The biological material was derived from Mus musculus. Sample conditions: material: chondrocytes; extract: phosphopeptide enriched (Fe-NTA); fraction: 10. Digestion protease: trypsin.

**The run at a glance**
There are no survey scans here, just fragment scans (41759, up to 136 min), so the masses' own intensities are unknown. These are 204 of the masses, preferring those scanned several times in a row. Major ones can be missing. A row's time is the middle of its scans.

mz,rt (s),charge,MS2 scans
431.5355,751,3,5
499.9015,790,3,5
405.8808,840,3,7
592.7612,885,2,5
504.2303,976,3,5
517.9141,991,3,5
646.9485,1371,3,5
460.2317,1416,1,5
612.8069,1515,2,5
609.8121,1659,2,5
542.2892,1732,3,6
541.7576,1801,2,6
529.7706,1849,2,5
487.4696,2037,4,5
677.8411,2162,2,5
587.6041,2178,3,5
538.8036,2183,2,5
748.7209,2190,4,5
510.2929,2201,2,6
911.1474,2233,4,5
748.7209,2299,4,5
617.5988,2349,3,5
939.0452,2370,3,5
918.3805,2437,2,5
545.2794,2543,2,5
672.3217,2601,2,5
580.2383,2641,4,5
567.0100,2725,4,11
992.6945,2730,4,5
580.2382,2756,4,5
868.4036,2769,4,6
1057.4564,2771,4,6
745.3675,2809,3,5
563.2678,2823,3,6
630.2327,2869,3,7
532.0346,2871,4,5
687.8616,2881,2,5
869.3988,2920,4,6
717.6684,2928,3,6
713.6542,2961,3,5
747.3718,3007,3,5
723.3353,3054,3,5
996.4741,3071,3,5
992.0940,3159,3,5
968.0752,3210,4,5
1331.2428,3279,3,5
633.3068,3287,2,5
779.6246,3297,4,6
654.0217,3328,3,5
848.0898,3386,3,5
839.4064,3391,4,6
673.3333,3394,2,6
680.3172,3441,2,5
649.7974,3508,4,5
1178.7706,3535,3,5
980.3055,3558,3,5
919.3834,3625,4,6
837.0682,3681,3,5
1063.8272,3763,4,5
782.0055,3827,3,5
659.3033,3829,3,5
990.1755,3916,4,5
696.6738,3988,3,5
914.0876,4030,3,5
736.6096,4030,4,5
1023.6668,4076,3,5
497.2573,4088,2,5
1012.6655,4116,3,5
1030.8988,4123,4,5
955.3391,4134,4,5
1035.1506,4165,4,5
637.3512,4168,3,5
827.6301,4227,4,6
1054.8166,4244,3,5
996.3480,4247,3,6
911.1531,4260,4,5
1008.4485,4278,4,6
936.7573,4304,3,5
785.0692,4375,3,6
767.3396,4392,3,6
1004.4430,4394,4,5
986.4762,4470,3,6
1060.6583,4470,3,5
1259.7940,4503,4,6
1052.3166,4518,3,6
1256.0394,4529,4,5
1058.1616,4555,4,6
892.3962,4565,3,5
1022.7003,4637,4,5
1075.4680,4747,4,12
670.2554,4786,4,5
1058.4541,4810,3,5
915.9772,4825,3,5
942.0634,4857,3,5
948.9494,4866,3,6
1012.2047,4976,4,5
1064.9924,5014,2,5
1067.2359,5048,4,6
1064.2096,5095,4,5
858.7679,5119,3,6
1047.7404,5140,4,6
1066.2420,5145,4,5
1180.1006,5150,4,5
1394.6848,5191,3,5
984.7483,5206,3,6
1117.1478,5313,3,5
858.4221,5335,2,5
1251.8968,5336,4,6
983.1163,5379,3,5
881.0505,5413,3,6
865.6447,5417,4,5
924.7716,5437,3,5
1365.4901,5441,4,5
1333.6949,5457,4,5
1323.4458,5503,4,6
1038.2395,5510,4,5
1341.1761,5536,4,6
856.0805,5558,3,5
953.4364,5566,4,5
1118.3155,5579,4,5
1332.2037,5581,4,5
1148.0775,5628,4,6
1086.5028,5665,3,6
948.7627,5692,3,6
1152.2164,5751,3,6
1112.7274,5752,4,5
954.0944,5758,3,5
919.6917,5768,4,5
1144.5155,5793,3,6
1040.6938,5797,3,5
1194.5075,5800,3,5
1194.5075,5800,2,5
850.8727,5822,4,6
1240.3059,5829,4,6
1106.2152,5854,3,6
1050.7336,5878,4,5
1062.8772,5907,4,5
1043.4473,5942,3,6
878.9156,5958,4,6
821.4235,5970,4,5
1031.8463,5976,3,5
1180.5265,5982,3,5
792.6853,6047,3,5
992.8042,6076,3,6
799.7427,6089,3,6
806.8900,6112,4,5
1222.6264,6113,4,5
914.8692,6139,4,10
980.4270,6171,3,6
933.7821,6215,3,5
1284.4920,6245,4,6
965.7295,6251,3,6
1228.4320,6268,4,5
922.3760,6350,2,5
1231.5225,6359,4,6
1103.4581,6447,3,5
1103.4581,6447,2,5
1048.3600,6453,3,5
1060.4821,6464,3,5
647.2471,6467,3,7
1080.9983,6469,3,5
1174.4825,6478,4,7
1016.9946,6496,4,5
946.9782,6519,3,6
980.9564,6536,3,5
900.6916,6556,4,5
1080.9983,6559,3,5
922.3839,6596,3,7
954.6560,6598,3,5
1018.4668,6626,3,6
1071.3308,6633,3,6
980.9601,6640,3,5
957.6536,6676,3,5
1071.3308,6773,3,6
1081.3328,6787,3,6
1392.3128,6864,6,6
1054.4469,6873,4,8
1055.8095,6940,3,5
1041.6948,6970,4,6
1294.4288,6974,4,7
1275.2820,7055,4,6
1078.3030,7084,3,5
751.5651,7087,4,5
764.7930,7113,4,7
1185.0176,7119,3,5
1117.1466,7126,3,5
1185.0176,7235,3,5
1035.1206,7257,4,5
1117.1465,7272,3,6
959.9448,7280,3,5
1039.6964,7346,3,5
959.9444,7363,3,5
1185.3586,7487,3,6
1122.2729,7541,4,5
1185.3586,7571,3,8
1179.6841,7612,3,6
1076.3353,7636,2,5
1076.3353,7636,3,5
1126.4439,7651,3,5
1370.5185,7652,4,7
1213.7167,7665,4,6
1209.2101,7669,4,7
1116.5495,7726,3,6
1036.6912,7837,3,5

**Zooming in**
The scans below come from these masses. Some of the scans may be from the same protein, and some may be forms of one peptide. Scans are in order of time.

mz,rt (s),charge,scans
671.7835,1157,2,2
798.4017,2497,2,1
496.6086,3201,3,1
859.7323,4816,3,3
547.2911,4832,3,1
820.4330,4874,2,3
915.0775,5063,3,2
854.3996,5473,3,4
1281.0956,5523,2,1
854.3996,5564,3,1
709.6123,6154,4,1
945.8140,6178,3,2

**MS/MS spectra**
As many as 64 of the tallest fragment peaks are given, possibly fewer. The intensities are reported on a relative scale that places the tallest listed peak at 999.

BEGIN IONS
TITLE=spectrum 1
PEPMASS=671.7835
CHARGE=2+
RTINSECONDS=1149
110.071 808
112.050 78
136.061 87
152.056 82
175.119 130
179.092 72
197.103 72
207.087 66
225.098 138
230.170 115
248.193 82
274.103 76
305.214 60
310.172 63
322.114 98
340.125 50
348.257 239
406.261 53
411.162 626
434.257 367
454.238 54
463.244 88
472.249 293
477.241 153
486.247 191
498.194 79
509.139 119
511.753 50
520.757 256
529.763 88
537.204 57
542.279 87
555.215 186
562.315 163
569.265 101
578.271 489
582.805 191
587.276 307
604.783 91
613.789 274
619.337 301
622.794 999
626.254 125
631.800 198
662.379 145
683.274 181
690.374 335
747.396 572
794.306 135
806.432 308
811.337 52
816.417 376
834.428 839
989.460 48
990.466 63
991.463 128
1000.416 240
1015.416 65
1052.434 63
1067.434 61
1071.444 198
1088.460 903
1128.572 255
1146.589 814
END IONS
Plausible peptides:
- [TMTpro]-EQGAGSHS[Phospho]DA (prob. 99%)
Ion assignments:
- immonium H, 110.071
- SH-28 internal, 197.103
- SH-18 internal, 207.087
- SH internal, 225.098
- y3-98, 274.103
- whole tag, 305.214
- a1, 406.261
- y4-98, 411.162
- b1, 434.257
- b7-18^2+, 477.241
- b7^2+, 486.247
- y5-98, 498.194
- y4, 509.139
- b8-98^2+, 520.757
- y6-98, 555.215
- b2, 562.315
- b9-98^2+, 578.271
- b3, 619.337
- precursor-98^2+, 622.794
- y7-98, 626.254
- a4, 662.379
- y8-98, 683.274
- b4, 690.374
- b5, 747.396
- a6, 806.432
- y9-98, 811.337
- b6-18, 816.417
- b6, 834.428

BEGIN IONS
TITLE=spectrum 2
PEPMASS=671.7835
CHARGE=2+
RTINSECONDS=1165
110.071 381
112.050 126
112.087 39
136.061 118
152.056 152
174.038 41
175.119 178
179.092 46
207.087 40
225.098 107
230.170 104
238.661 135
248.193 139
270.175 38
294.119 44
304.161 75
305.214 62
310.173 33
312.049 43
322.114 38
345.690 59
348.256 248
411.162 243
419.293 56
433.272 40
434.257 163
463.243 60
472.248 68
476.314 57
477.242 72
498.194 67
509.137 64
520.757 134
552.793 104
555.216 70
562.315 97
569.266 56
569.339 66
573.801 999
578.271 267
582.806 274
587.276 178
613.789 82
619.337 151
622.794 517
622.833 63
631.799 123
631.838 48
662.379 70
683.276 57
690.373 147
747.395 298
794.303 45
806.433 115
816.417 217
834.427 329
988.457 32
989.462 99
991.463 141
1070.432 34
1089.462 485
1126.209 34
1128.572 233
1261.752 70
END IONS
Same precursor as scan 1 and at about the same time. The peaks in common include scan 1's b1, b2, b3, b4, b5, b6 and y4.
Plausible peptides:
- [TMTpro]-EQGAGSHS[Phospho]DA (prob. 95%)
Ion assignments:
- immonium H, 110.071
- whole tag, 305.214
- y4-98, 411.162
- b1, 434.257
- b7-18^2+, 477.242
- y5-98, 498.194
- y4, 509.137
- b8-98^2+, 520.757
- y6-98, 555.216
- b2, 562.315
- b9-98^2+, 578.271
- b3, 619.337
- precursor-98^2+, 622.794
- a4, 662.379
- y8-98, 683.276
- b4, 690.373
- b5, 747.395
- a6, 806.433
- b6-18, 816.417
- b6, 834.427

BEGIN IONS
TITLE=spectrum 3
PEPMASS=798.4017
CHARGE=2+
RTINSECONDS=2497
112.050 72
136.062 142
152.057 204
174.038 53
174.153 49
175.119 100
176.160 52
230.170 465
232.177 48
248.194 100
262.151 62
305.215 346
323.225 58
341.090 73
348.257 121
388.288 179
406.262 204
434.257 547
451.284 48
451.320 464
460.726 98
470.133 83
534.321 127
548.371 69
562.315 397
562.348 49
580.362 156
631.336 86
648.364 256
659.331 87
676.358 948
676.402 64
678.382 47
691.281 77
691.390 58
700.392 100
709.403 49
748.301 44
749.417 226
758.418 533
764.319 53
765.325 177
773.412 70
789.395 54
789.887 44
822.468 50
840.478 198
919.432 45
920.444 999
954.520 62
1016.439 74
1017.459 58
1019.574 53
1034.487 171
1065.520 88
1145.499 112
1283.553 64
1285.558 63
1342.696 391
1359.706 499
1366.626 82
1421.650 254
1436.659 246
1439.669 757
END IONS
Plausible peptides:
- [TMTpro]-EQNPY[Phospho]EK[TMTpro] (prob. 99%)
Ion assignments:
- whole tag, 305.215
- PY[Phospho] internal, 341.090
- a1, 406.262
- b1, 434.257
- y1, 451.320
- y4^2+, 460.726
- PY[Phospho]E internal, 470.133
- a2, 534.321
- b2, 562.315
- y2-18, 562.348
- y2, 580.362
- a3, 648.364
- b3-17, 659.331
- b3, 676.358
- precursor-98^2+, 749.417
- b4, 773.412
- precursor-18^2+, 789.395
- precursor-17^2+, 789.887
- y4, 920.444
- b5, 1016.439
- y5-17, 1017.459
- y5, 1034.487

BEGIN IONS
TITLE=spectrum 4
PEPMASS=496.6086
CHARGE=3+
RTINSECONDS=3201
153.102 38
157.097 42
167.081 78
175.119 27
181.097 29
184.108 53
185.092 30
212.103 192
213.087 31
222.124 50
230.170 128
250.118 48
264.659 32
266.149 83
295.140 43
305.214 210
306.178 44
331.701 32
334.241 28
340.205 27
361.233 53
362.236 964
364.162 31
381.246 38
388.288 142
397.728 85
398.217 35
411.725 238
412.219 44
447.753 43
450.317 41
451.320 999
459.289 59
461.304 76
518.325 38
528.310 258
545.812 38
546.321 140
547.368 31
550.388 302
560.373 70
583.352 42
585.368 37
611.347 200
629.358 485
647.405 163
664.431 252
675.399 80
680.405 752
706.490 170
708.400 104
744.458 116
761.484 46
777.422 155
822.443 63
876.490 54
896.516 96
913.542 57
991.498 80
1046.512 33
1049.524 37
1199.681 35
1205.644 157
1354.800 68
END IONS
Plausible peptides:
- [TMTpro]-GPST[Phospho]PNVK[TMTpro] (prob. 85%)
- [TMTpro]-GPS[Phospho]TPNVK[TMTpro] (prob. 15%)
The site of the modification is ambiguous.
Ion assignments (first sequence):
- PS-28 internal, 157.097
- PS-18 internal, 167.081
- PN-28 internal, 184.108
- PS internal, 185.092
- PN internal, 212.103
- whole tag, 305.214
- a1, 334.241
- b1, 362.236
- y4^2+, 381.246
- y1, 451.320
- b2, 459.289
- a3, 518.325
- b3-18, 528.310
- b3, 546.321
- y2, 550.388
- b4-98, 629.358
- y3-17, 647.405
- y3, 664.431
- y4-17, 744.458
- y4, 761.484

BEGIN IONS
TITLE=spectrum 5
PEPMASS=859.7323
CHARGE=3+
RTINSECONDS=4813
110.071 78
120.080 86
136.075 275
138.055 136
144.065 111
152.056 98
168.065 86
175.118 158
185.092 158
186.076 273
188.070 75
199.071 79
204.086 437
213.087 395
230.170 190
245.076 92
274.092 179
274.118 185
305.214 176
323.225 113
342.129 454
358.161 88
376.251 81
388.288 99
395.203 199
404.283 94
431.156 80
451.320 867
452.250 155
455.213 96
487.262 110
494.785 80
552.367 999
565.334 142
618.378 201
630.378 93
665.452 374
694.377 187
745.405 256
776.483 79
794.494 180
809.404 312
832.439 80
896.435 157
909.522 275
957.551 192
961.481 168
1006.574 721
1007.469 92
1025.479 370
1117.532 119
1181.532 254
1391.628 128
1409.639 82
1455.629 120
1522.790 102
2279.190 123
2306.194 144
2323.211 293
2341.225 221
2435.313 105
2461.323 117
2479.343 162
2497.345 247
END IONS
Plausible peptides:
- [TMTpro]-M[Oxidation]LEDSESS[Phospho]YEPDELTK[TMTpro] (prob. 65%)
- [TMTpro]-M[Oxidation]LEDSES[Phospho]SYEPDELTK[TMTpro] (prob. 25%)
- [TMTpro]-M[Oxidation]LEDSESSY[Phospho]EPDELTK[TMTpro] (prob. 5%)
The site of the modification is ambiguous.
Ion assignments (first sequence):
- immonium Y, 136.075
- PD-28 internal, 185.092
- PD internal, 213.087
- ED internal, 245.076
- whole tag, 305.214
- EPD internal, 342.129
- LED internal, 358.161
- y1, 451.320
- b1, 452.250
- PDEL internal, 455.213
- y6-18^2+, 494.785
- y2, 552.367
- b2, 565.334
- b3-64, 630.378
- y3, 665.452
- b3, 694.377
- b4-64, 745.405
- y4-18, 776.483
- y4, 794.494
- b4, 809.404
- b5-64, 832.439
- b5, 896.435
- y5, 909.522
- b6-64, 961.481
- y6, 1006.574
- b6-18, 1007.469
- b6, 1025.479
- b8-98, 1181.532

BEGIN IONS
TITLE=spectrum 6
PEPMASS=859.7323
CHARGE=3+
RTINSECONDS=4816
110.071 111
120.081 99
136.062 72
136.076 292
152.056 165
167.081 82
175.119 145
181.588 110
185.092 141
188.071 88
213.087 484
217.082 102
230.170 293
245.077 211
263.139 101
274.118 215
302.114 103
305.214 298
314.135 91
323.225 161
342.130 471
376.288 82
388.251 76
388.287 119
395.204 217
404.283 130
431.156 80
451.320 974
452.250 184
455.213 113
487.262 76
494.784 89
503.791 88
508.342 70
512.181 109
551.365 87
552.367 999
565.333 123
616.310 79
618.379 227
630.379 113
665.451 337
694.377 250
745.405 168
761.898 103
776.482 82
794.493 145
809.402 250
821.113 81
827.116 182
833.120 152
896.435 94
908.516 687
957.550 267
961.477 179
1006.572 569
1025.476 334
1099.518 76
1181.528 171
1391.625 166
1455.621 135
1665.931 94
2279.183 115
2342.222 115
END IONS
Plausible peptides:
- [TMTpro]-M[Oxidation]LEDSES[Phospho]SYEPDELTK[TMTpro] (prob. 45%)
- [TMTpro]-M[Oxidation]LEDSESS[Phospho]YEPDELTK[TMTpro] (prob. 45%)
- [TMTpro]-M[Oxidation]LEDSESSY[Phospho]EPDELTK[TMTpro] (prob. 5%)
The site of the modification is ambiguous.
Ion assignments (first sequence):
- immonium Y, 136.076
- whole tag, 305.214
- EPD internal, 342.130
- y1, 451.320
- b1, 452.250
- PDEL internal, 455.213
- y6-18^2+, 494.784
- y6^2+, 503.791
- y2, 552.367
- b2, 565.333
- b3-64, 630.379
- y3, 665.451
- b3, 694.377
- b4-64, 745.405
- y4-18, 776.482
- y4, 794.493
- b4, 809.402
- b5, 896.435
- b6-64, 961.477
- y6, 1006.572
- b6, 1025.476
- b8-98, 1181.528

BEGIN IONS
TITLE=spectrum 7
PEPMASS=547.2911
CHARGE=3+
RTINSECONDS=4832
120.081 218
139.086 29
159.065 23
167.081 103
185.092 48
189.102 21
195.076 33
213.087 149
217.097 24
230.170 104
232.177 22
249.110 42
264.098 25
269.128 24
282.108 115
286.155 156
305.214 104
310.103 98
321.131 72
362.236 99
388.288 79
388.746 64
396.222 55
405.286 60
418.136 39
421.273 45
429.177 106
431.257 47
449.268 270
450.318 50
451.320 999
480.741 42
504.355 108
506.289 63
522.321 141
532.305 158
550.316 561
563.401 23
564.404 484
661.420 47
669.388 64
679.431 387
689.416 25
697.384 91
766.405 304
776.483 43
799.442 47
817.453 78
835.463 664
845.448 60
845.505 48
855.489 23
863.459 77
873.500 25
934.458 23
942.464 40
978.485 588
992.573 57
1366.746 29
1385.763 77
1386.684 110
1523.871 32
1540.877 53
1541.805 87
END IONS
Plausible peptides:
- [TMTpro]-GSTFS[Phospho]PDLK[TMTpro] (prob. 99%)
Ion assignments:
- immonium F, 120.081
- PD-28 internal, 185.092
- PD internal, 213.087
- whole tag, 305.214
- b1, 362.236
- y4^2+, 388.746
- a2, 421.273
- b2-18, 431.257
- b2, 449.268
- y1, 451.320
- a3, 522.321
- b3-18, 532.305
- b3, 550.316
- y2, 564.404
- y3-18, 661.420
- a4, 669.388
- y3, 679.431
- b4, 697.384
- b5-98, 766.405
- y4, 776.483
- y5-98, 845.505
- b6-98, 863.459
- b7-98, 978.485
- y6-98, 992.573

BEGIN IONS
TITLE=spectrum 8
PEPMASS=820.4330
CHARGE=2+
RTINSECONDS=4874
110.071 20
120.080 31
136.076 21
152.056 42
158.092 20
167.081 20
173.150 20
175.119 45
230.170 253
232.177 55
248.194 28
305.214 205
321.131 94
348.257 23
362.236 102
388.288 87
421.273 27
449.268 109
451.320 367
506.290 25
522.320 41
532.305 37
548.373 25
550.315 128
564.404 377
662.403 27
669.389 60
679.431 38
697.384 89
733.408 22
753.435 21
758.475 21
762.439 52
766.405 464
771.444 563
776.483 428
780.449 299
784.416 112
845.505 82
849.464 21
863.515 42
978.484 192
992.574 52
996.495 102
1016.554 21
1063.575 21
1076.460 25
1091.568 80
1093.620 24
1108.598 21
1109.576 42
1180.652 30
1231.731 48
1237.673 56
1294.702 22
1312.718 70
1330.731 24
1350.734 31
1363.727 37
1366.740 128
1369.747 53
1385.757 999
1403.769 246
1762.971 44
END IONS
The same neutral mass as scan 7, at another charge. Recurring here: that scan's b1, b2, b3, b4, y1, y2, y3 and y4.
Plausible peptides:
- [TMTpro]-GSTFS[Phospho]PDLK[TMTpro] (prob. 99%)
Ion assignments:
- immonium F, 120.080
- whole tag, 305.214
- b1, 362.236
- a2, 421.273
- b2, 449.268
- y1, 451.320
- a3, 522.320
- b3-18, 532.305
- b3, 550.315
- y2, 564.404
- y3-17, 662.403
- a4, 669.389
- y3, 679.431
- b4, 697.384
- y4-18, 758.475
- b5-98, 766.405
- precursor-98^2+, 771.444
- y4, 776.483
- y5-98, 845.505
- b7-98, 978.484
- y6-98, 992.574
- b7, 1076.460
- b8-98, 1091.568
- y7-98, 1093.620
- y8-98, 1180.652

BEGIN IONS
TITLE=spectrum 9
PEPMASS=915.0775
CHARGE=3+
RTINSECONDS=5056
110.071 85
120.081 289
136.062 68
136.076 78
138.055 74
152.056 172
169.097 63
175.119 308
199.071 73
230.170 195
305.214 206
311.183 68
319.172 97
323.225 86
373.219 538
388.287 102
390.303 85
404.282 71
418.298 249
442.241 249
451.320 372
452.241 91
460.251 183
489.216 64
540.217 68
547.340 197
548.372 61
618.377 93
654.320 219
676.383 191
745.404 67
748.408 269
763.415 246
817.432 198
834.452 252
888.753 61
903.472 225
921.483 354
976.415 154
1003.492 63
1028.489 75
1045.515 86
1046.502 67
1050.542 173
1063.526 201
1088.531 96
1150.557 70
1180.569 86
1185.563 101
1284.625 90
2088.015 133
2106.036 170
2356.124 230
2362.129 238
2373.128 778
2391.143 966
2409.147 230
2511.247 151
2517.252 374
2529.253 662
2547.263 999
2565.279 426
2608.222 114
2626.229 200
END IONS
Plausible peptides:
- [TMTpro]-LEESASFESLSPSS[Phospho]RPDS[Phospho]PTR (prob. 50%)
- [TMTpro]-LEESASFESLS[Phospho]PSSRPDS[Phospho]PTR (prob. 30%)
- [TMTpro]-LEESASFESLSPS[Phospho]SRPDS[Phospho]PTR (prob. 15%)
The site of the modification is ambiguous.
Ion assignments (first sequence):
- immonium F, 120.081
- y1, 175.119
- whole tag, 305.214
- y3, 373.219
- a1, 390.303
- b1, 418.298
- y4-98, 442.241
- y8-98^2+, 489.216
- y4, 540.217
- b2, 547.340
- y6-98, 654.320
- b3, 676.383
- b4-18, 745.404
- b4, 763.415
- b5, 834.452
- b6-18, 903.472
- b6, 921.483
- b7-18, 1050.542
- b9, 1284.625
- b17-98, 2106.036

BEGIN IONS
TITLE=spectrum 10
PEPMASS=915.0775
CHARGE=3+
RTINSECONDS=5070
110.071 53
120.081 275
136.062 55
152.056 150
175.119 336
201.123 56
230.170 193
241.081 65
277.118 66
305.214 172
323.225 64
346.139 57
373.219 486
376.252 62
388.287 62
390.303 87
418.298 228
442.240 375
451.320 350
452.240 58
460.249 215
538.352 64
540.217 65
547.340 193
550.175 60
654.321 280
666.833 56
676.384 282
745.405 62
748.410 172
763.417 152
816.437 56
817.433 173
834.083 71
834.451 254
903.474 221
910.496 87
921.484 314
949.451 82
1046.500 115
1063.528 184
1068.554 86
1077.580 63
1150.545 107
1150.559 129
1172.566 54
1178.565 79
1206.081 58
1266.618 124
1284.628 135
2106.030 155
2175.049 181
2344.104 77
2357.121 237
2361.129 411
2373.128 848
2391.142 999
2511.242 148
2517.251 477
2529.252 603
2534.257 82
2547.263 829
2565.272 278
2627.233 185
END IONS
Plausible peptides:
- [TMTpro]-LEESASFESLS[Phospho]PSSRPDS[Phospho]PTR (prob. 50%)
- [TMTpro]-LEESASFESLSPSS[Phospho]RPDS[Phospho]PTR (prob. 25%)
- [TMTpro]-LEESASFESLSPS[Phospho]SRPDS[Phospho]PTR (prob. 20%)
The site of the modification is ambiguous.
Ion assignments (first sequence):
- immonium F, 120.081
- y1, 175.119
- whole tag, 305.214
- y3, 373.219
- a1, 390.303
- b1, 418.298
- y4-98, 442.240
- y4, 540.217
- b2, 547.340
- y6-98, 654.321
- b3, 676.384
- b4-18, 745.405
- b4, 763.417
- b5-18, 816.437
- b5, 834.451
- b6-18, 903.474
- b6, 921.484
- b7, 1068.554
- b9-18, 1266.618
- b9, 1284.628
- b17-98, 2106.030

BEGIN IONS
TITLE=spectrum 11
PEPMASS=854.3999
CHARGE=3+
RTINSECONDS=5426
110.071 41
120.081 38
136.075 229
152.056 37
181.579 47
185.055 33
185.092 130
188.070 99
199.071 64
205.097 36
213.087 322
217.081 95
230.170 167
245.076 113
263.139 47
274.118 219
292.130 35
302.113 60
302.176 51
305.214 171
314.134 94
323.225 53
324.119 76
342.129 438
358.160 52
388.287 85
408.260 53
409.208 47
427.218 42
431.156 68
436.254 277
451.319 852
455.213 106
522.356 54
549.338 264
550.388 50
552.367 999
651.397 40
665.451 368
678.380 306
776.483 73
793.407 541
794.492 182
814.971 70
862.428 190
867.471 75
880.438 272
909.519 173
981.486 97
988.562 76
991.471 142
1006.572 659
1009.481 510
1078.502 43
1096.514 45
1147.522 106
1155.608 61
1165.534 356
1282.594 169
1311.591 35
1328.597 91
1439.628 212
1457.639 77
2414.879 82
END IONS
Plausible peptides:
- [TMTpro]-MLEDSESS[Phospho]YEPDELTK[TMTpro] (prob. 95%)
Ion assignments:
- immonium Y, 136.075
- PD-28 internal, 185.092
- SE-18 internal, 199.071
- PD internal, 213.087
- SE internal, 217.081
- ED internal, 245.076
- whole tag, 305.214
- EPD-18 internal, 324.119
- EPD internal, 342.129
- LED internal, 358.160
- a1, 408.260
- b1, 436.254
- y1, 451.319
- PDEL internal, 455.213
- b2, 549.338
- y2, 552.367
- y3, 665.451
- b3, 678.380
- y4-18, 776.483
- b4, 793.407
- y4, 794.492
- b5-18, 862.428
- b5, 880.438
- y5, 909.519
- a6, 981.486
- y6-18, 988.562
- b6-18, 991.471
- y6, 1006.572
- b6, 1009.481
- b7-18, 1078.502
- b7, 1096.514
- b8-98, 1165.534
- b9-98, 1328.597
- b10-98, 1457.639

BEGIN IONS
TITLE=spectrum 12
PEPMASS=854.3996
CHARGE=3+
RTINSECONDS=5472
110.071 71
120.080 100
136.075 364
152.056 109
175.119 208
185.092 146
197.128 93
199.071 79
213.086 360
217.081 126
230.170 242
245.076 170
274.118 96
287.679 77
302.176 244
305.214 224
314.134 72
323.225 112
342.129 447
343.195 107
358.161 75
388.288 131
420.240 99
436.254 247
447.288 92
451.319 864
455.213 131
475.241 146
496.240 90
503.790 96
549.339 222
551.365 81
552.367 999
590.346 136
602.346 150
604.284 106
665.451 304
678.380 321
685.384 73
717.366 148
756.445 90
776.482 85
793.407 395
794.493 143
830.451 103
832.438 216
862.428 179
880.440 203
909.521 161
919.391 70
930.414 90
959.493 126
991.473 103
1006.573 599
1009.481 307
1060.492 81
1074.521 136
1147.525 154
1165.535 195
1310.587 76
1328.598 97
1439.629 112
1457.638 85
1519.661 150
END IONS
Same precursor as scan 11. Shared peaks include that scan's b5, b6, y1, y2, y3, y4, y5 and y6.
Plausible peptides:
- [TMTpro]-MLEDSESS[Phospho]YEPDELTK[TMTpro] (prob. 55%)
- [TMTpro]-MLEDSES[Phospho]SYEPDELTK[TMTpro] (prob. 45%)
The site of the modification is ambiguous.
Ion assignments (first sequence):
- immonium Y, 136.075
- PD-28 internal, 185.092
- SE-18 internal, 199.071
- PD internal, 213.086
- SE internal, 217.081
- ED internal, 245.076
- whole tag, 305.214
- EPD internal, 342.129
- LED internal, 358.161
- b1, 436.254
- y1, 451.319
- PDEL internal, 455.213
- y6^2+, 503.790
- b2, 549.339
- y2, 552.367
- y3, 665.451
- b3, 678.380
- y4-18, 776.482
- b4, 793.407
- y4, 794.493
- b5-18, 862.428
- b5, 880.440
- y5, 909.521
- b6-18, 991.473
- y6, 1006.573
- b6, 1009.481
- b8-98, 1165.535
- b9-98, 1328.598
- b10-98, 1457.638

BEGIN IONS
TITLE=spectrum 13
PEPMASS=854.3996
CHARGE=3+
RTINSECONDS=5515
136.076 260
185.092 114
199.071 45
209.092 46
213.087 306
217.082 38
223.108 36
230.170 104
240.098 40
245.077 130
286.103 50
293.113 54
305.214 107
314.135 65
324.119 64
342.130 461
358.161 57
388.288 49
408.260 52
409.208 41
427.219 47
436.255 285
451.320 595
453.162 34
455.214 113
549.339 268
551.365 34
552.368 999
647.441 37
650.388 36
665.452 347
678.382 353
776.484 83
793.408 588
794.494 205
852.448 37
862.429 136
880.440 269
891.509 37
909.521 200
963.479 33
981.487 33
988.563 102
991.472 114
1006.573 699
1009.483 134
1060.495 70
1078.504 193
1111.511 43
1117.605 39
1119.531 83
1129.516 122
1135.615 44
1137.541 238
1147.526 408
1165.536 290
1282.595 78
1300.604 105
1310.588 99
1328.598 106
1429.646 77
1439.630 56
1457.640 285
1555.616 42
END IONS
Same precursor as scan 11. A modification may sit on another residue here, which would move the fragments between the two sites. The peaks in common include scan 11's b5, b6, y1, y2, y3, y4, y5 and y6.
Plausible peptides:
- [TMTpro]-MLEDSES[Phospho]SYEPDELTK[TMTpro] (prob. 80%)
- [TMTpro]-MLEDSESS[Phospho]YEPDELTK[TMTpro] (prob. 20%)
The site of the modification is ambiguous.
Ion assignments (first sequence):
- immonium Y, 136.076
- PD-28 internal, 185.092
- SE-18 internal, 199.071
- PD internal, 213.087
- SE internal, 217.082
- ED internal, 245.077
- YE internal, 293.113
- whole tag, 305.214
- EPD-18 internal, 324.119
- EPD internal, 342.130
- LED internal, 358.161
- a1, 408.260
- b1, 436.255
- y1, 451.320
- PDEL internal, 455.214
- b2, 549.339
- y2, 552.368
- y3-18, 647.441
- a3, 650.388
- y3, 665.452
- b3, 678.382
- y4-18, 776.484
- b4, 793.408
- y4, 794.494
- a5, 852.448
- b5-18, 862.429
- b5, 880.440
- y5-18, 891.509
- y5, 909.521
- a6, 981.487
- y6-18, 988.563
- b6-18, 991.472
- y6, 1006.573
- b6, 1009.483
- b7-98, 1078.504
- y7-18, 1117.605
- y7, 1135.615
- b8-98, 1165.536
- b9-98, 1328.598
- b10-98, 1457.640
- b10, 1555.616

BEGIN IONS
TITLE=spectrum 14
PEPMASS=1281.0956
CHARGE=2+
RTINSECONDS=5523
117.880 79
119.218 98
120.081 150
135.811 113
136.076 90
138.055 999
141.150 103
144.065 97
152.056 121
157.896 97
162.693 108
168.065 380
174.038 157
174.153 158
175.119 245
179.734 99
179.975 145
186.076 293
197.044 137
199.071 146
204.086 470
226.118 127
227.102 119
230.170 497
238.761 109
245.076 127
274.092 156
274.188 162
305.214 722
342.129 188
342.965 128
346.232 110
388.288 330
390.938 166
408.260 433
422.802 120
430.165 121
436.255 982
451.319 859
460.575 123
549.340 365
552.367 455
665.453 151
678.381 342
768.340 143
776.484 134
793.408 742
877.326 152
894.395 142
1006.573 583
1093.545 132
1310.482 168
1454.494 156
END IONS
Same neutral mass as scan 11, at another charge, but 2 min later. A modification may sit on another residue here, which would move the fragments between the two sites. Recurring here: scan 11's b1, b2, b3, b4, y1, y2, y3 and y6.
Plausible peptides:
- [TMTpro]-MLEDS[Phospho]ESSYEPDELTK[TMTpro] (prob. 50%)
- [TMTpro]-MLEDSES[Phospho]SYEPDELTK[TMTpro] (prob. 30%)
- [TMTpro]-MLEDSESS[Phospho]YEPDELTK[TMTpro] (prob. 15%)
The site of the modification is ambiguous.
Ion assignments (first sequence):
- immonium Y, 136.076
- whole tag, 305.214
- EPD internal, 342.129
- a1, 408.260
- b1, 436.255
- y1, 451.319
- b2, 549.340
- y2, 552.367
- y3, 665.453
- b3, 678.381
- y4-18, 776.484
- b4, 793.408
- y6, 1006.573

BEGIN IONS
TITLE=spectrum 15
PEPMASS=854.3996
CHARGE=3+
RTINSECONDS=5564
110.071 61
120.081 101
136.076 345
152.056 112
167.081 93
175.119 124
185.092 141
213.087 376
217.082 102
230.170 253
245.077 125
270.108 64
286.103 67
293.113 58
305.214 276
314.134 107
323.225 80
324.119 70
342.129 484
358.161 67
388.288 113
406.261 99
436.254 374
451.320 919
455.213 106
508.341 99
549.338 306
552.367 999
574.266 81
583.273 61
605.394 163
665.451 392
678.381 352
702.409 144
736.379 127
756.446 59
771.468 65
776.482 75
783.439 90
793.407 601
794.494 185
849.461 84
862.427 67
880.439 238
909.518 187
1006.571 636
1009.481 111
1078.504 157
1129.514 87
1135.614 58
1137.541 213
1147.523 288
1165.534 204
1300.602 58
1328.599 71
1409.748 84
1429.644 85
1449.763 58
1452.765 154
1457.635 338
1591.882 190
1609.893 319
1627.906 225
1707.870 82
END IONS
The same precursor as scan 11, but 2 min later. A modification may sit on another residue here, which would move the fragments between the two sites. Shared peaks include scan 11's b5, b6, y1, y2, y3, y4, y5 and y6.
Plausible peptides:
- [TMTpro]-MLEDSES[Phospho]SYEPDELTK[TMTpro] (prob. 85%)
- [TMTpro]-MLEDSESS[Phospho]YEPDELTK[TMTpro] (prob. 10%)
The site of the modification is ambiguous.
Ion assignments (first sequence):
- immonium Y, 136.076
- PD-28 internal, 185.092
- PD internal, 213.087
- SE internal, 217.082
- ED internal, 245.077
- YE internal, 293.113
- whole tag, 305.214
- EPD-18 internal, 324.119
- EPD internal, 342.129
- LED internal, 358.161
- b1, 436.254
- y1, 451.320
- PDEL internal, 455.213
- b2, 549.338
- y2, 552.367
- y3, 665.451
- b3, 678.381
- y4-18, 776.482
- b4, 793.407
- y4, 794.494
- b5-18, 862.427
- b5, 880.439
- y5, 909.518
- y6, 1006.571
- b6, 1009.481
- b7-98, 1078.504
- y7, 1135.614
- b8-98, 1165.534
- b9-98, 1328.599
- b10-98, 1457.635

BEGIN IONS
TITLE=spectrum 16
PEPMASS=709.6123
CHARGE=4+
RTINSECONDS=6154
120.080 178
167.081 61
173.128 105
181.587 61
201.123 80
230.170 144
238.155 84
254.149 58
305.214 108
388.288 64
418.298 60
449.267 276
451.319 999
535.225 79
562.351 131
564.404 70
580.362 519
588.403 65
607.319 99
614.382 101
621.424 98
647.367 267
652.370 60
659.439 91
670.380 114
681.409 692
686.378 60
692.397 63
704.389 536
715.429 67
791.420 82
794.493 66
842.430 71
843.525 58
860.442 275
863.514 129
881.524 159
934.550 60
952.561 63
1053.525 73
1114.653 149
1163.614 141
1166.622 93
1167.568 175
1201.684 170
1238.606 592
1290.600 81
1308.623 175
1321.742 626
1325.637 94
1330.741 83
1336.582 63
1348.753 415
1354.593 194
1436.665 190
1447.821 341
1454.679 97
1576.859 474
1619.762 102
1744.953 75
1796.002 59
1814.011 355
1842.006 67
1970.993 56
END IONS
Plausible peptides:
- [TMTpro]-GSPTGSS[Phospho]PNNASELSLASLTEK[TMTpro] (prob. 95%)
Ion assignments:
- LS-28 internal, 173.128
- LS internal, 201.123
- whole tag, 305.214
- b2, 449.267
- y1, 451.319
- y2-18, 562.351
- y2, 580.362
- b4, 647.367
- y3, 681.409
- b5-18, 686.378
- b5, 704.389
- b6, 791.420
- y4, 794.493
- b7-98, 860.442
- y5-18, 863.514
- y5, 881.524
- y6-18, 934.550
- y6, 952.561
- b11-18, 1336.582
- b11, 1354.593

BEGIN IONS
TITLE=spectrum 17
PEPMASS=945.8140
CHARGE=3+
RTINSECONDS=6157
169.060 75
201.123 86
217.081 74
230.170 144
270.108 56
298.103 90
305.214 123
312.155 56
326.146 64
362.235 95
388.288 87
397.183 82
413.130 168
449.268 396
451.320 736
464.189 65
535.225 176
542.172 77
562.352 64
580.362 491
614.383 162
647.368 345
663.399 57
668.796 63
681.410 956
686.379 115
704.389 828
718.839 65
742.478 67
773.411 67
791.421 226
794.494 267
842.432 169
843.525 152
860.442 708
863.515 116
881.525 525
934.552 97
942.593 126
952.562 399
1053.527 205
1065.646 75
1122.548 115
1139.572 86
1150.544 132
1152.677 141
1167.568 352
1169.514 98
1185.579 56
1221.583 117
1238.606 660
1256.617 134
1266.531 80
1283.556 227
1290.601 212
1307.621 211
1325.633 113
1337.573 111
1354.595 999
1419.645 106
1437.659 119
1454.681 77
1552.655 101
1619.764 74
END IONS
The same neutral mass as scan 16, in a different charge state and at about the same time. The peaks in common include that scan's b6, b11, y1, y2, y3, y4, y5 and y6.
Plausible peptides:
- [TMTpro]-GSPTGSS[Phospho]PNNASELSLASLTEK[TMTpro] (prob. 98%)
Ion assignments:
- LS internal, 201.123
- SE internal, 217.081
- whole tag, 305.214
- PNN internal, 326.146
- b1, 362.235
- PNNA internal, 397.183
- b2, 449.268
- y1, 451.320
- y2-18, 562.352
- y2, 580.362
- b4, 647.368
- y3-18, 663.399
- y3, 681.410
- b5-18, 686.379
- b5, 704.389
- b6-18, 773.411
- b6, 791.421
- y4, 794.494
- b7-98, 860.442
- y5-18, 863.515
- y5, 881.525
- y6-18, 934.552
- y6, 952.562
- y7, 1065.646
- y8, 1152.677
- b9, 1169.514
- b10-98, 1185.579
- b11-98, 1256.617
- b10-17, 1266.531
- b10, 1283.556
- b11-17, 1337.573
- b11, 1354.595
- b13-18, 1552.655

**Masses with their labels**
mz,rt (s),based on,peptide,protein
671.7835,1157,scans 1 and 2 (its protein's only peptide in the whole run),[TMTpro]-EQGAGSHS[Phospho]DA,Fzd6 (rests on one peptide)
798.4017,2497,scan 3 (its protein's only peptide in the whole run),[TMTpro]-EQNPY[Phospho]EK[TMTpro],Pttg1ip (rests on one peptide)
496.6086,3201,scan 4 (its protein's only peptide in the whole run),[TMTpro]-GPST[Phospho]PNVK[TMTpro] (site uncertain),Usp15 (rests on one peptide)
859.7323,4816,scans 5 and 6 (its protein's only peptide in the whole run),[TMTpro]-M[Oxidation]LEDSESS[Phospho]YEPDELTK[TMTpro] (site uncertain),Neo1 (rests on one peptide)
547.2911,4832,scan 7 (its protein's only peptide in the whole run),[TMTpro]-GSTFS[Phospho]PDLK[TMTpro],Znf638 (rests on one peptide)
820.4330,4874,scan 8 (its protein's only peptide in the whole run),[TMTpro]-GSTFS[Phospho]PDLK[TMTpro],Znf638 (rests on one peptide)
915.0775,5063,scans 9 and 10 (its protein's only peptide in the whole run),[TMTpro]-LEESASFESLSPSS[Phospho]RPDS[Phospho]PTR (site uncertain),Apc (rests on one peptide)
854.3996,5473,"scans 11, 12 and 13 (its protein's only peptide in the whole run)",[TMTpro]-MLEDSESS[Phospho]YEPDELTK[TMTpro],Neo1 (rests on one peptide)
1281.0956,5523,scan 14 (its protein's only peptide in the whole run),[TMTpro]-MLEDS[Phospho]ESSYEPDELTK[TMTpro] (site uncertain),Neo1 (rests on one peptide)
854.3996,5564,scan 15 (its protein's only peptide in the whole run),[TMTpro]-MLEDSES[Phospho]SYEPDELTK[TMTpro] (site uncertain),Neo1 (rests on one peptide)
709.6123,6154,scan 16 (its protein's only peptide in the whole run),[TMTpro]-GSPTGSS[Phospho]PNNASELSLASLTEK[TMTpro],Specc1 (rests on one peptide)
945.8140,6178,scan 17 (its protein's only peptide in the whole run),[TMTpro]-GSPTGSS[Phospho]PNNASELSLASLTEK[TMTpro],Specc1 (rests on one peptide)